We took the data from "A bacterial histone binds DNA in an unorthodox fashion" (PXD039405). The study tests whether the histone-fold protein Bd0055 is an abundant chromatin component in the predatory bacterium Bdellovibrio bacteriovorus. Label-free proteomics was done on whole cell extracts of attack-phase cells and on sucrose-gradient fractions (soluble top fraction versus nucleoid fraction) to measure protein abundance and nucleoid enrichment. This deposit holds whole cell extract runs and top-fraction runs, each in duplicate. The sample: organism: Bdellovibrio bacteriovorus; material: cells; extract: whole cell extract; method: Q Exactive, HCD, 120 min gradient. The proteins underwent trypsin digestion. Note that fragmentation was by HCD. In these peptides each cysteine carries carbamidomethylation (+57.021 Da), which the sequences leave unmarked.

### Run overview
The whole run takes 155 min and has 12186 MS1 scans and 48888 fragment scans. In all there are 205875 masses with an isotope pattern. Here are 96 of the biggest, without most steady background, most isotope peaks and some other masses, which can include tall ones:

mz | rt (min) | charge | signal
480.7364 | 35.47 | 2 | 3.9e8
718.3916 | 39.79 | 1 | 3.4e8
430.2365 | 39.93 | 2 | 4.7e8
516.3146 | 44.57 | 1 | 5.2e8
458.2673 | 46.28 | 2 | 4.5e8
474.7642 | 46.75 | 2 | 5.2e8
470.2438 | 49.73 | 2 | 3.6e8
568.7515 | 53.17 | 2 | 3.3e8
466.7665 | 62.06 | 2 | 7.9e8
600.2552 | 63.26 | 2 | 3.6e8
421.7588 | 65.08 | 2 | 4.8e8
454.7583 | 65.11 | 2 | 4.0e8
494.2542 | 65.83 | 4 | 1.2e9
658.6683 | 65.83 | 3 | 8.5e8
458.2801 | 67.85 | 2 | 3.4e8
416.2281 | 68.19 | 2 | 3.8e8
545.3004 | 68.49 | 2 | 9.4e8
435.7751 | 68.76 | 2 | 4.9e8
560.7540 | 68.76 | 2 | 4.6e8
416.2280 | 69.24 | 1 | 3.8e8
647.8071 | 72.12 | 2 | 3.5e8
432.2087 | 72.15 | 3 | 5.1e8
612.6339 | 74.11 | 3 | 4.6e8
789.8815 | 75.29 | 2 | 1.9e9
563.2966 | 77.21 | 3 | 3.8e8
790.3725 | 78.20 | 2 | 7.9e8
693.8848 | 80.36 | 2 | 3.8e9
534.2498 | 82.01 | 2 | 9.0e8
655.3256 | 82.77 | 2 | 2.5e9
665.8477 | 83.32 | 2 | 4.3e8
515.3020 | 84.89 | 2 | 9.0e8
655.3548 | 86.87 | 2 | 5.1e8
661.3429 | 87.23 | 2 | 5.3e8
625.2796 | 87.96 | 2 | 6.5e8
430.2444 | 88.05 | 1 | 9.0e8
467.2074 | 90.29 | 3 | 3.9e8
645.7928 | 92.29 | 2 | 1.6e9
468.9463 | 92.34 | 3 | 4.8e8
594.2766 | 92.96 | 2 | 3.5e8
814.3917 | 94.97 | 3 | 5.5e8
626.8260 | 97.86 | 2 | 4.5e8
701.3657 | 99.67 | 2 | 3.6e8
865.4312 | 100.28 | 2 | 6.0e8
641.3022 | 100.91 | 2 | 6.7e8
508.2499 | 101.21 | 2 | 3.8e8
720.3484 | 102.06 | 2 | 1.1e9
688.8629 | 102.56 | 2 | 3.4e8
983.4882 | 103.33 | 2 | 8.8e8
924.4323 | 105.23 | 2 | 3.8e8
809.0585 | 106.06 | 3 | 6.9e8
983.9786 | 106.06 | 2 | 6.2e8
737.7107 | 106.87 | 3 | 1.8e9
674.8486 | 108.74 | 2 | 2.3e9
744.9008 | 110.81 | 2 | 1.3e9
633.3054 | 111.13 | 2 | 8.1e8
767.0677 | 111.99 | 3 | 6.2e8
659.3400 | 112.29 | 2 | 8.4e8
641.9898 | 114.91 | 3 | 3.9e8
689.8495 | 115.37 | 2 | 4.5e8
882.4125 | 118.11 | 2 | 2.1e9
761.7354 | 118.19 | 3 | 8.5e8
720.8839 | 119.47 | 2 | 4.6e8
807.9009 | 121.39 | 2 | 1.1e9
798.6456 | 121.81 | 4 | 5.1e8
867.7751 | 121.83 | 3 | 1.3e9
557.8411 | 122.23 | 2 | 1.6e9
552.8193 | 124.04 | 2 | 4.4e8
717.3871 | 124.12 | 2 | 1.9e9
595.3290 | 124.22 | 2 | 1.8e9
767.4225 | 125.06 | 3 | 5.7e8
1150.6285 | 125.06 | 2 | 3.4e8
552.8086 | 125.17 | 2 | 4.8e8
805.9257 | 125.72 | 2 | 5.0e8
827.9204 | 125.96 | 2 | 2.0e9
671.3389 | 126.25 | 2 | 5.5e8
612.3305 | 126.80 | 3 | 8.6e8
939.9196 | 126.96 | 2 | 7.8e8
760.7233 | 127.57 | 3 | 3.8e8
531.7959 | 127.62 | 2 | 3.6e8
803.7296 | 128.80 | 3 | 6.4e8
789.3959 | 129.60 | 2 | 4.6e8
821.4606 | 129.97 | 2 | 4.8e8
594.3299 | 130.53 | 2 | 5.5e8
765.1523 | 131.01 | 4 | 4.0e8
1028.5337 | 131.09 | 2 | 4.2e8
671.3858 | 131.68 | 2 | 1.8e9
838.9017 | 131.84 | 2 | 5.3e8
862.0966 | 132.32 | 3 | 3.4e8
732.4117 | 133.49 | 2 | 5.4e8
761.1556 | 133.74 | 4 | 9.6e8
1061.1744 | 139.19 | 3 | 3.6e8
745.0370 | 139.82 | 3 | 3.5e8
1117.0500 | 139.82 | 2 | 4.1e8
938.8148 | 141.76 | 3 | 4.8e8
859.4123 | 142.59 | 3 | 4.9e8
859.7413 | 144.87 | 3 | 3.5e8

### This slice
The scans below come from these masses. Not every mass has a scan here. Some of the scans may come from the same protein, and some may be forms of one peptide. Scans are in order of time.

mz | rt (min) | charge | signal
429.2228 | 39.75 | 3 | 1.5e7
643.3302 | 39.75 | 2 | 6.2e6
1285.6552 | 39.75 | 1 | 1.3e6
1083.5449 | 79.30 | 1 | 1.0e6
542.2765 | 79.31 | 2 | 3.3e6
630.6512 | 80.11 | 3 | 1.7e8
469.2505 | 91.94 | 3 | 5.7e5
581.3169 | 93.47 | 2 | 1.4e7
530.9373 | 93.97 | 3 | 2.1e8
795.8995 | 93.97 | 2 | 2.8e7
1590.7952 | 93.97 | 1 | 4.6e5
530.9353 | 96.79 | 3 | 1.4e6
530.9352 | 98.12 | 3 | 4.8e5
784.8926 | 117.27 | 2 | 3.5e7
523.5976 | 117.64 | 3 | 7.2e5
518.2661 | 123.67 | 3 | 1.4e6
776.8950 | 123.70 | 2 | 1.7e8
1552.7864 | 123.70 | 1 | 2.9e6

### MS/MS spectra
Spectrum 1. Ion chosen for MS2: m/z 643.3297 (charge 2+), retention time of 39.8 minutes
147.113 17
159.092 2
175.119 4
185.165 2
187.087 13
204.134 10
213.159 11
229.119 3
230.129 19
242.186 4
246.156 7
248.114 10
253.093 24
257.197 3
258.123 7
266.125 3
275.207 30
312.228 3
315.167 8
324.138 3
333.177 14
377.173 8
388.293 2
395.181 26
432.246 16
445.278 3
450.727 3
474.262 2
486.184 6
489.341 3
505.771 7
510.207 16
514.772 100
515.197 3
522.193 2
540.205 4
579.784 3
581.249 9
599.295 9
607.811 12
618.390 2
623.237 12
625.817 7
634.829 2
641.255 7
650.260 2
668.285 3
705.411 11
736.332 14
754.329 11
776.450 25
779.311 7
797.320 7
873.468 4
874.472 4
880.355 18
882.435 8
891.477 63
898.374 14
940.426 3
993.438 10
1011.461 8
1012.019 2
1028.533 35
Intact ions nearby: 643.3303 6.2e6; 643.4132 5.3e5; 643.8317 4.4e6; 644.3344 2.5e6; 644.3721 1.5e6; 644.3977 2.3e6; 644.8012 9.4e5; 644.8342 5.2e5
Possible peptides:
#1 AWHDASETIKK: 0.99
Source protein: Alkyl hydroperoxide reductase C (ahpC, Q6MK92)
Assignments: 147.113 [y1 +K] | 275.207 [y2 +K] | 388.293 [y3 +I] | 489.341 [y4 +T] | 618.390 [y5 +E] | 705.411 [y6 +S] | 776.450 [y7 +A] | 891.477 [y8 +D] | 1028.533 [y9 +H] | 514.772 [y9²⁺] | 607.811 [y10²⁺ +W] | 258.123 [b2 +AW] | 395.181 [b3 +H] | 510.207 [b4 +D] | 581.249 [b5 +A] | 668.285 [b6 +S] | 797.320 [b7 +E] | 898.374 [b8 +T] | 1011.461 [b9 +I] | 257.197 [y2-H2O] | 873.468 [y8-H2O] | 505.771 [y9-H2O²⁺] | 599.295 [y10-NH3²⁺] | 377.173 [b3-H2O] | 650.260 [b6-H2O] | 779.311 [b7-H2O] | 880.355 [b8-H2O] | 993.438 [b9-H2O] | 230.129 [a2] | 242.186 [IK internal] | 253.093 [HD internal] | 159.092 [W immonium] | 874.472 [y8-H2O M+1]

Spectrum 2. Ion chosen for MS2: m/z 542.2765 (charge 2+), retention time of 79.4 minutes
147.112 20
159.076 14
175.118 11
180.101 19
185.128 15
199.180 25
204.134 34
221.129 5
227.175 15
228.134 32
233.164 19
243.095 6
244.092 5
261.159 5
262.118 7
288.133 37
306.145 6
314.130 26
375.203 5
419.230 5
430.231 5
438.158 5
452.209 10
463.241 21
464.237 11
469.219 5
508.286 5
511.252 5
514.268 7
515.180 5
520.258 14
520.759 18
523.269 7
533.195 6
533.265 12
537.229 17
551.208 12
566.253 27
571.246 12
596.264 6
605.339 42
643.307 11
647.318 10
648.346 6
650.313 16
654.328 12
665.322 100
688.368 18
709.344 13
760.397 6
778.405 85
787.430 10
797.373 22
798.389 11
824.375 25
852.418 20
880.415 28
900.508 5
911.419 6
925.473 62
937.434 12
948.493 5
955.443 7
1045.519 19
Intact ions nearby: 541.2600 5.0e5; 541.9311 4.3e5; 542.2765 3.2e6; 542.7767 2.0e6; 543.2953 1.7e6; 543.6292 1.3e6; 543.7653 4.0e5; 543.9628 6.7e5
Possible peptides:
#1 GTFLVNPEGK and a sodium ion in place of a proton (+21.982 Da), position not fixed by the fragments: 0.90
Source protein: Alkyl hydroperoxide reductase C (ahpC, Q6MK92)
Assignments: 147.112 [y1 +K] | 204.134 [y2 +G] | 452.209 [y4 +PE(+21.98)] | 566.253 [y5 +N] | 665.322 [y6 +V] | 778.405 [y7 +L] | 925.473 [y8 +F] | 463.241 [y8²⁺] | 159.076 [b2 +GT] | 306.145 [b3 +F] | 419.230 [b4 +L] | 880.415 [b8] | 937.434 [b9 +G] | 760.397 [y7-H2O] | 288.133 [b3-H2O] | 852.418 [a8] | 533.265 [p-H2O²⁺] | 233.164 [FL-CO internal] | 261.159 [FL internal]

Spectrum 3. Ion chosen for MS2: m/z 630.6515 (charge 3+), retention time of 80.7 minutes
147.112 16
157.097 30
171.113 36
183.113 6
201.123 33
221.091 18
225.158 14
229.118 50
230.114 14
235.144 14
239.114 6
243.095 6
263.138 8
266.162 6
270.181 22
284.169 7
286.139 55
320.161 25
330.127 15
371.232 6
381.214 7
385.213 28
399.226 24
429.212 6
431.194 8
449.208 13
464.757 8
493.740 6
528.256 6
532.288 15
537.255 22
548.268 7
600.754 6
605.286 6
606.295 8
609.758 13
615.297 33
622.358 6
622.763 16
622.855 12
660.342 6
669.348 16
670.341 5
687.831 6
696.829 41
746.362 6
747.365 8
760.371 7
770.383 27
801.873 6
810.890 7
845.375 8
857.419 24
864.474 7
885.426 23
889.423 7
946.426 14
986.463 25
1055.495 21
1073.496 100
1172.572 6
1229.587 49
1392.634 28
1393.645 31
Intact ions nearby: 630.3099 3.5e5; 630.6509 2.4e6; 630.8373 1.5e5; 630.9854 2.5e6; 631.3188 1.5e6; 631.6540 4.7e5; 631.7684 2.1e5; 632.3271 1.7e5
Possible peptides:
#1 IGVEVYGVSTDTHFTHK: 0.50
#2 LGVEVYGVSTDTHFTHK: 0.50
Leucine and isoleucine cannot be told apart here.
Source protein: Alkyl hydroperoxide reductase C (ahpC, Q6MK92)
Assignments, assuming the first: 147.112 [y1 +K] | 284.169 [y2 +H] | 385.213 [y3 +T] | 532.288 [y4 +F] | 669.348 [y5 +H] | 770.383 [y6 +T] | 885.426 [y7 +D] | 986.463 [y8 +T] | 493.740 [y8²⁺] | 1073.496 [y9 +S] | 537.255 [y9²⁺] | 1172.572 [y10 +V] | 1229.587 [y11 +G] | 615.297 [y11²⁺] | 1392.634 [y12 +Y] | 696.829 [y12²⁺] | 746.362 [y13²⁺ +V] | 810.890 [y14²⁺ +E] | 171.113 [b2 +IG] | 270.181 [b3 +V] | 399.226 [b4 +E] | 266.162 [y2-H2O] | 1055.495 [y9-H2O] | 528.256 [y9-H2O²⁺] | 606.295 [y11-H2O²⁺] | 687.831 [y12-H2O²⁺] | 801.873 [y14-H2O²⁺] | 381.214 [b4-H2O] | 157.097 [GV internal] | 201.123 [VE-CO internal] | 221.091 [YG internal] | 229.118 [VE internal] | 235.144 [VY-CO internal] | 239.114 [TH internal] | 263.138 [VY internal] | 286.139 [GVE internal] | 320.161 [VYG internal] | 1393.645 [y12 M+1]

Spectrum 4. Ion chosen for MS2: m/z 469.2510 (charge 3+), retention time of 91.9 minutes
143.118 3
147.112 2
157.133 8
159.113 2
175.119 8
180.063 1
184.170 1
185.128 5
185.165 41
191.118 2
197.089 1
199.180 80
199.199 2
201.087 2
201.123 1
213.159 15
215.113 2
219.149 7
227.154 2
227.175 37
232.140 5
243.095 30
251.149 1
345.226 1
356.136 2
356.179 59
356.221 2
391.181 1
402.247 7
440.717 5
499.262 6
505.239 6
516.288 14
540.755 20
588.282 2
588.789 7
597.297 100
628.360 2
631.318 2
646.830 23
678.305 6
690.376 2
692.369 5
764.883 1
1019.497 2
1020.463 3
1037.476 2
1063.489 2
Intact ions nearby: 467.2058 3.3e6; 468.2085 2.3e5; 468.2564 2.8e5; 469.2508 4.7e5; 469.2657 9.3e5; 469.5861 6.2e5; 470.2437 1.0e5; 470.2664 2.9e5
Possible peptides:
#1 IVLAEVQDNGIGR with a sodium ion in place of a proton (+21.982 Da); the site is not settled: 0.90
Source protein: Alkyl hydroperoxide reductase C (ahpC, Q6MK92)
Assignments: 175.119 [y1 +R] | 232.140 [y2 +G] | 345.226 [y3 +I] | 402.247 [y4 +G] | 516.288 [y5 +N] | 391.181 [y7²⁺ +QD(+21.98)] | 440.717 [y8²⁺ +V] | 505.239 [y9²⁺ +E] | 540.755 [y10²⁺ +A] | 597.297 [y11²⁺ +L] | 646.830 [y12²⁺ +V] | 213.159 [b2 +IV] | 215.113 [y2-NH3] | 499.262 [y5-NH3] | 588.789 [y11-NH3²⁺] | 185.165 [a2] | 157.133 [LA-CO internal] | 185.128 [LA internal] | 201.087 [AE internal]

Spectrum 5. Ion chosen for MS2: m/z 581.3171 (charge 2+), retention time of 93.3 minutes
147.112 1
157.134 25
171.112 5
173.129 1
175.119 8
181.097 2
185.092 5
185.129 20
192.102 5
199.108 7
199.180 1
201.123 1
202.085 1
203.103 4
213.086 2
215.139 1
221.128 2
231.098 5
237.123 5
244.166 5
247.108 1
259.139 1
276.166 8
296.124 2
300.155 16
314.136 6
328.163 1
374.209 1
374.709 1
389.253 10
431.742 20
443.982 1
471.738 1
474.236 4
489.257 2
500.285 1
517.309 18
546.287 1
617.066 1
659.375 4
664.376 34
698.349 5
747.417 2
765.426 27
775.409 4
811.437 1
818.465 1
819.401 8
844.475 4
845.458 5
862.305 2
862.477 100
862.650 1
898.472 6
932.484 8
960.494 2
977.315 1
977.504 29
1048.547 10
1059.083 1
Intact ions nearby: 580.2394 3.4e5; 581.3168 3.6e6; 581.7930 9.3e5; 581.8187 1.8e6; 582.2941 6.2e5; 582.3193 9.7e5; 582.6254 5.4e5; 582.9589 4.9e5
Possible peptides:
#1 LADPTFQLTR: 0.99
Source protein: Alkyl hydroperoxide reductase C (ahpC, Q6MK92)
Assignments: 175.119 [y1 +R] | 276.166 [y2 +T] | 389.253 [y3 +L] | 517.309 [y4 +Q] | 664.376 [y5 +F] | 765.426 [y6 +T] | 862.477 [y7 +P] | 431.742 [y7²⁺] | 977.504 [y8 +D] | 489.257 [y8²⁺] | 1048.547 [y9 +A] | 185.129 [b2 +LA] | 300.155 [b3 +D] | 259.139 [y2-NH3] | 500.285 [y4-NH3] | 747.417 [y6-H2O] | 374.209 [y6-H2O²⁺] | 844.475 [y7-H2O] | 845.458 [y7-NH3] | 157.134 [a2] | 171.112 [PT-CO internal] | 181.097 [PT-H2O internal] | 185.092 [DP-CO internal] | 199.108 [PT internal] | 213.086 [DP internal] | 215.139 [LT internal] | 296.124 [DPT-H2O internal] | 314.136 [DPT internal] | 474.236 [PTFQ internal]

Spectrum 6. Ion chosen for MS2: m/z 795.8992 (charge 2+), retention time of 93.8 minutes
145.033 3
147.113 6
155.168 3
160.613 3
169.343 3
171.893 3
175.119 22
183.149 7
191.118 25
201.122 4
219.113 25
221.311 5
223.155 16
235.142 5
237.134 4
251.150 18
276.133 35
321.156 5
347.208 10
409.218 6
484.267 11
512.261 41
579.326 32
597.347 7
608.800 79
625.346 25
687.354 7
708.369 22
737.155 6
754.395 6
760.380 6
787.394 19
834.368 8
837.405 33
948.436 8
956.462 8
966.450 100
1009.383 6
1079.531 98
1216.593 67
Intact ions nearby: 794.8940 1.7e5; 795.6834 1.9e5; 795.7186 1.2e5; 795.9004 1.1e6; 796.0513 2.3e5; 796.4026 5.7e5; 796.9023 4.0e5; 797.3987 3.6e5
Possible peptides:
#1 AFGVHIEEEGLAYR: 0.99
Source protein: Alkyl hydroperoxide reductase C (ahpC, Q6MK92)
Assignments: 175.119 [y1 +R] | 409.218 [y3 +AY] | 579.326 [y5 +GL] | 708.369 [y6 +E] | 837.405 [y7 +E] | 966.450 [y8 +E] | 1079.531 [y9 +I] | 1216.593 [y10 +H] | 608.800 [y10²⁺] | 760.380 [y13²⁺ +FGV] | 219.113 [b2 +AF] | 276.133 [b3 +G] | 512.261 [b5 +VH] | 625.346 [b6 +I] | 321.156 [y2-NH3] | 948.436 [y8-H2O] | 191.118 [a2] | 484.267 [a5] | 597.347 [a6] | 223.155 [HI-CO internal] | 237.134 [VH internal] | 251.150 [HI internal]

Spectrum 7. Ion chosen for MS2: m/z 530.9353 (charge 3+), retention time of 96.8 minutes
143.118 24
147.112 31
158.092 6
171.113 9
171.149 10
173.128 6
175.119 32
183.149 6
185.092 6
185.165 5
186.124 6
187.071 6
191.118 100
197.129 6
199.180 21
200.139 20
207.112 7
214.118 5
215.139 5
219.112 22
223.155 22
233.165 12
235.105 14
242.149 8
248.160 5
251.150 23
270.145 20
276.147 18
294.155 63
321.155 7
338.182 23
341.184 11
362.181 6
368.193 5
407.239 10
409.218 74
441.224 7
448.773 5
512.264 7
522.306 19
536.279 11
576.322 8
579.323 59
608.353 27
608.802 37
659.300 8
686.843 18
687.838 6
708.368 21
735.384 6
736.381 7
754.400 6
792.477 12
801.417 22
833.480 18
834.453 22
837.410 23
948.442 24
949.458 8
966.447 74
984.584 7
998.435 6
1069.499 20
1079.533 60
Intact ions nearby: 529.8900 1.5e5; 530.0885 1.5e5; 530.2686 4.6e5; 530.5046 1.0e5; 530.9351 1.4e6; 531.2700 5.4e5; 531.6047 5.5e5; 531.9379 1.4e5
The same neutral mass as scan 6, at another charge, but 3 min later. Recurring here: scan 6's y1, y3, y5, y6, y7, y8, y9 and y10²⁺.
Possible peptides:
#1 AFGVHIEEEGLAYR: 0.99
Source protein: Alkyl hydroperoxide reductase C (ahpC, Q6MK92)
Assignments: 175.119 [y1 +R] | 338.182 [y2 +Y] | 409.218 [y3 +A] | 522.306 [y4 +L] | 579.323 [y5 +G] | 708.368 [y6 +E] | 837.410 [y7 +E] | 966.447 [y8 +E] | 1079.533 [y9 +I] | 608.802 [y10²⁺ +H] | 686.843 [y12²⁺ +GV] | 219.112 [b2 +AF] | 512.264 [b5 +GVH] | 754.400 [b7 +IE] | 1069.499 [b10 +EEG] | 158.092 [y1-NH3] | 321.155 [y2-NH3] | 948.442 [y8-H2O] | 736.381 [b7-H2O] | 191.118 [a2] | 143.118 [GL-CO internal] | 171.113 [GL internal] | 187.071 [EG internal] | 207.112 [AY-CO internal] | 223.155 [HI-CO internal] | 235.105 [AY internal] | 242.149 [GLA internal] | 251.150 [HI internal] | 294.155 [GVH internal] | 407.239 [GVHI internal] | 441.224 [FGVH internal]

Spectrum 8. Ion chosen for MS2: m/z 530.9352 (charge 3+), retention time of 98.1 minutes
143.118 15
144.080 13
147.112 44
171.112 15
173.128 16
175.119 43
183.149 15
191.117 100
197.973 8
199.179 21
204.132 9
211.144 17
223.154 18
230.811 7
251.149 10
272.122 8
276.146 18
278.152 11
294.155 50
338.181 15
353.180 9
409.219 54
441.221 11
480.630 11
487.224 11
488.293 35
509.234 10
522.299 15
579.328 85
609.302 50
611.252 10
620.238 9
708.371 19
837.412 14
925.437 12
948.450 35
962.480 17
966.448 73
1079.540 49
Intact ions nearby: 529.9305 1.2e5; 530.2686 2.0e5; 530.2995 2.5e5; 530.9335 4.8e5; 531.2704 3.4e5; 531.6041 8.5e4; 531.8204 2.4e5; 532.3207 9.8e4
The same neutral mass as scan 6, at another charge, but 4 min later. The peaks in common include that scan's y1, y3, y5, y6, y7, y8 and y9.
Possible peptides:
#1 AFGVHIEEEGLAYR: 0.99
Source protein: Alkyl hydroperoxide reductase C (ahpC, Q6MK92)
Assignments: 175.119 [y1 +R] | 338.181 [y2 +Y] | 409.219 [y3 +A] | 522.299 [y4 +L] | 579.328 [y5 +G] | 708.371 [y6 +E] | 837.412 [y7 +E] | 966.448 [y8 +E] | 1079.540 [y9 +I] | 948.450 [y8-H2O] | 191.117 [a2] | 143.118 [GL-CO internal] | 171.112 [GL internal] | 223.154 [HI-CO internal] | 251.149 [HI internal] | 294.155 [GVH internal] | 441.221 [FGVH internal] | 509.234 [HIEE internal]

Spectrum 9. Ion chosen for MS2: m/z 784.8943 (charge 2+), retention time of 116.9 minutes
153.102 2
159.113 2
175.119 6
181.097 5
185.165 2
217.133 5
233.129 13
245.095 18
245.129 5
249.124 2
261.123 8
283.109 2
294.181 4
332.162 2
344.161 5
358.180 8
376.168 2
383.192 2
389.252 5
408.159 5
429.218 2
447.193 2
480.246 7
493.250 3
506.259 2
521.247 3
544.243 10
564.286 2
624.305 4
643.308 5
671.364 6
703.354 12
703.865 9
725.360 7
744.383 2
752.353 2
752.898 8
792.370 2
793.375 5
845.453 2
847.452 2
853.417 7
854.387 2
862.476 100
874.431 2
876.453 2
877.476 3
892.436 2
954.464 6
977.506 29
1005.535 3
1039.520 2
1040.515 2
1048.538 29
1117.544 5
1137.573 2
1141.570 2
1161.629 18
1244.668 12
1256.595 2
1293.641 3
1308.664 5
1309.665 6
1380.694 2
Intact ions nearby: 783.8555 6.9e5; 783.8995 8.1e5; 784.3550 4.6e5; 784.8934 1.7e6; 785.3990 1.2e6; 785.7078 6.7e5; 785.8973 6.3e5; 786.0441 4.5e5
Against scan 5, this peptide measures about 407.15 Da heavier. Recurring here: that scan's y1, y3, y7, y8 and y9.
Possible peptides:
#1 YPM(+15.99)LADPTFQLTR: 0.99
Source protein: Alkyl hydroperoxide reductase C (ahpC, Q6MK92)
Assignments: 175.119 [y1 +R] | 389.252 [y3 +LT] | 862.476 [y7] | 977.506 [y8 +D] | 1048.538 [y9 +A] | 1161.629 [y10 +L] | 1308.664 [y11 +M(+15.99)] | 703.354 [y12²⁺ +P] | 261.123 [b2 +YP] | 408.159 [b3 +M(+15.99)] | 521.247 [b4 +L] | 845.453 [y7-NH3] | 480.246 [y8-H2O²⁺] | 1244.668 [y11-CH4SO] | 671.364 [y12-CH4SO²⁺] | 344.161 [b3-CH4SO] | 643.308 [b6-CH4SO] | 233.129 [a2] | 493.250 [a4] | 752.898 [p-CH4SO²⁺] | 245.095 [PM(+15.99) internal] | 249.124 [TF internal] | 332.162 [M(+15.99)LA internal] | 358.180 [PM(+15.99)L internal] | 429.218 [PM(+15.99)LA internal] | 447.193 [M(+15.99)LAD internal] | 544.243 [PM(+15.99)LAD internal] | 1309.665 [y11 M+1]

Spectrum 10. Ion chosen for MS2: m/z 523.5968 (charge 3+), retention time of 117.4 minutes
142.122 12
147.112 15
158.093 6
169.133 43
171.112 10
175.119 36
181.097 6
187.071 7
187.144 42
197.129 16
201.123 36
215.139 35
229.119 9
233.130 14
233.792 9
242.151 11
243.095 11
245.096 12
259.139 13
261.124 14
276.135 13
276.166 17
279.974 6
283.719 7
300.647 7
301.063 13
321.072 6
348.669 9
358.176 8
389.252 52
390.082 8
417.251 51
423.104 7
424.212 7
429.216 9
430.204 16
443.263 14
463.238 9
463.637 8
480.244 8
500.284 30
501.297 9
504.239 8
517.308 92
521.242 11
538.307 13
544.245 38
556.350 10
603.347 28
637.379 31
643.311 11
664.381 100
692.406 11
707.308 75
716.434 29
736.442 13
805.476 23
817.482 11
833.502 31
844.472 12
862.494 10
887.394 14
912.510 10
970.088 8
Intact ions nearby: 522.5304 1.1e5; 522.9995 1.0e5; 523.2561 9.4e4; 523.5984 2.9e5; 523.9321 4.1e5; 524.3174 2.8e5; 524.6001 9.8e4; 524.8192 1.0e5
The same neutral mass as scan 9, in a different charge state and at about the same time. Recurring here: scan 9's b2, b4, y1, y3 and y7.
Possible peptides:
#1 YPM(+15.99)LADPTFQLTR: 0.99
Source protein: Alkyl hydroperoxide reductase C (ahpC, Q6MK92)
Assignments: 175.119 [y1 +R] | 276.166 [y2 +T] | 389.252 [y3 +L] | 517.308 [y4 +Q] | 664.381 [y5 +F] | 862.494 [y7 +PT] | 261.124 [b2 +YP] | 521.242 [b4 +M(+15.99)L] | 707.308 [b6 +AD] | 158.093 [y1-NH3] | 259.139 [y2-NH3] | 500.284 [y4-NH3] | 844.472 [y7-H2O] | 480.244 [y8-H2O²⁺] | 643.311 [b6-CH4SO] | 887.394 [b8-H2O] | 233.130 [a2] | 187.071 [AD internal] | 242.151 [QL internal] | 245.096 [PM(+15.99) internal] | 276.135 [FQ internal] | 429.216 [PM(+15.99)LA internal] | 544.245 [PM(+15.99)LAD internal]
Another precursor seems to contribute: ITPVVFIMK, 2+, precursor 524.32. Ions: 147.112 [y1] | 215.139 [b2] | 538.307 [y4] | 637.379 [y5] | 736.442 [y6] | 833.502 [y7]

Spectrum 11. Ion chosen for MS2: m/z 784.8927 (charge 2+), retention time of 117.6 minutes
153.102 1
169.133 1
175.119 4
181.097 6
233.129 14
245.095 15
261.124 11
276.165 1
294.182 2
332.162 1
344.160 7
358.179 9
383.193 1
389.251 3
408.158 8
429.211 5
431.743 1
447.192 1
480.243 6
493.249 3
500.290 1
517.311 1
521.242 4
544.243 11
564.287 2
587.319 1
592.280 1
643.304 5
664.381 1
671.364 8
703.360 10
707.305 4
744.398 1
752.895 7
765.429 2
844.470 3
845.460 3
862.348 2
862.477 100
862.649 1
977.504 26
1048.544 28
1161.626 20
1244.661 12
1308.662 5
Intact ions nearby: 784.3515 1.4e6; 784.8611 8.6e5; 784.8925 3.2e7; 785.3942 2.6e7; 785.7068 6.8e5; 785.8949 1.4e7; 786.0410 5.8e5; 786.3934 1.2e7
Same neutral mass as scan 10, at another charge and at about the same time. The peaks in common include that scan's b4, b6, y1, y2, y3, y4, y5 and y7.
Possible peptides:
#1 YPM(+15.99)LADPTFQLTR: 0.99
Source protein: Alkyl hydroperoxide reductase C (ahpC, Q6MK92)
Assignments: 175.119 [y1 +R] | 276.165 [y2 +T] | 389.251 [y3 +L] | 517.311 [y4 +Q] | 664.381 [y5 +F] | 765.429 [y6 +T] | 862.477 [y7 +P] | 431.743 [y7²⁺] | 977.504 [y8 +D] | 1048.544 [y9 +A] | 1161.626 [y10 +L] | 1308.662 [y11 +M(+15.99)] | 703.360 [y12²⁺ +P] | 261.124 [b2 +YP] | 408.158 [b3 +M(+15.99)] | 521.242 [b4 +L] | 592.280 [b5 +A] | 707.305 [b6 +D] | 844.470 [y7-H2O] | 1244.661 [y11-CH4SO] | 671.364 [y12-CH4SO²⁺] | 344.160 [b3-CH4SO] | 643.304 [b6-CH4SO] | 233.129 [a2] | 493.249 [a4] | 564.287 [a5] | 752.895 [p-CH4SO²⁺] | 245.095 [PM(+15.99) internal] | 332.162 [M(+15.99)LA internal] | 358.179 [PM(+15.99)L internal] | 447.192 [M(+15.99)LAD internal] | 544.243 [PM(+15.99)LAD internal] | 587.319 [PTFQL internal]

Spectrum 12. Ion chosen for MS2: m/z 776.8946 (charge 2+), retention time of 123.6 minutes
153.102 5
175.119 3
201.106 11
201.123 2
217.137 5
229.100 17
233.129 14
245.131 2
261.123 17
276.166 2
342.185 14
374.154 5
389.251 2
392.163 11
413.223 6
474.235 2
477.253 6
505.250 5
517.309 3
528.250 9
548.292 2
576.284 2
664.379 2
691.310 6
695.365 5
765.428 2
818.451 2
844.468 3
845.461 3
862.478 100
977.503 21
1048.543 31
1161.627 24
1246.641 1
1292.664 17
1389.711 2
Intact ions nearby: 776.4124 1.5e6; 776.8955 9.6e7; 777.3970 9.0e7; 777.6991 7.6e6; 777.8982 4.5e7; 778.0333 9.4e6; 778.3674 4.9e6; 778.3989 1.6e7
Relative to scan 10, the neutral mass is about 15.99 Da lighter. Recurring here: that scan's b2, y1, y2, y3, y4, y5 and y7. Shifted by that mass: scan 10's b4 to 505.250, b6 to 691.310.
Possible peptides:
#1 YPMLADPTFQLTR: 0.99
Source protein: Alkyl hydroperoxide reductase C (ahpC, Q6MK92)
Assignments: 175.119 [y1 +R] | 276.166 [y2 +T] | 389.251 [y3 +L] | 517.309 [y4 +Q] | 664.379 [y5 +F] | 765.428 [y6 +T] | 862.478 [y7 +P] | 977.503 [y8 +D] | 1048.543 [y9 +A] | 1161.627 [y10 +L] | 1292.664 [y11 +M] | 1389.711 [y12 +P] | 695.365 [y12²⁺] | 261.123 [b2 +YP] | 392.163 [b3 +M] | 505.250 [b4 +L] | 576.284 [b5 +A] | 691.310 [b6 +D] | 844.468 [y7-H2O] | 845.461 [y7-NH3] | 374.154 [b3-H2O] | 233.129 [a2] | 477.253 [a4] | 548.292 [a5] | 201.106 [PM-CO internal] | 217.137 [ML-CO internal] | 229.100 [PM internal] | 245.131 [ML internal] | 342.185 [PML internal] | 413.223 [PMLA internal] | 474.235 [PTFQ internal] | 528.250 [PMLAD internal]

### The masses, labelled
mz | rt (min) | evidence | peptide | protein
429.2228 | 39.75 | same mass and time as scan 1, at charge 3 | AWHDASETIKK | ahpC
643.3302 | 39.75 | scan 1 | AWHDASETIKK | ahpC
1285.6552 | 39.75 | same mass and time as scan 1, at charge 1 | AWHDASETIKK | ahpC
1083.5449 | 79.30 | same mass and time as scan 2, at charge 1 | GTFLVNPEGK and a sodium ion in place of a proton (+21.982 Da), position not fixed by the fragments | ahpC
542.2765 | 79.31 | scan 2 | GTFLVNPEGK with a sodium ion in place of a proton (+21.982 Da); the site is not settled | ahpC
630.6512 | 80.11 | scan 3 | IGVEVYGVSTDTHFTHK (I or L uncertain) | ahpC
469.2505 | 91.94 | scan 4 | IVLAEVQDNGIGR with a sodium ion in place of a proton (+21.982 Da) (unlocalised) | ahpC
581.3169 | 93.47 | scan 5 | LADPTFQLTR | ahpC
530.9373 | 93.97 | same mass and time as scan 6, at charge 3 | AFGVHIEEEGLAYR | ahpC
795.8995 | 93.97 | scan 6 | AFGVHIEEEGLAYR | ahpC
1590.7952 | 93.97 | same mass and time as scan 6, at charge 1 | AFGVHIEEEGLAYR | ahpC
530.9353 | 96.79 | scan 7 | AFGVHIEEEGLAYR | ahpC
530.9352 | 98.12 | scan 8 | AFGVHIEEEGLAYR | ahpC
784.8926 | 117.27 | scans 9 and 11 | YPM(+15.99)LADPTFQLTR | ahpC
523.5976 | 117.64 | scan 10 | YPM(+15.99)LADPTFQLTR | ahpC
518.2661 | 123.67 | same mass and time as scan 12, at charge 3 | YPMLADPTFQLTR | ahpC
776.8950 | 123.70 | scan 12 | YPMLADPTFQLTR | ahpC
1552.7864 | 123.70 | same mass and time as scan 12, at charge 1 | YPMLADPTFQLTR | ahpC

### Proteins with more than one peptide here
- Scans 1, 2, 3, 4, 5, 6, 7, 8, 9, 10, 11 and 12: 7 peptides of Alkyl hydroperoxide reductase C (ahpC, Q6MK92). These scans cover residues 65-92 and 95-144 of its 188 residues.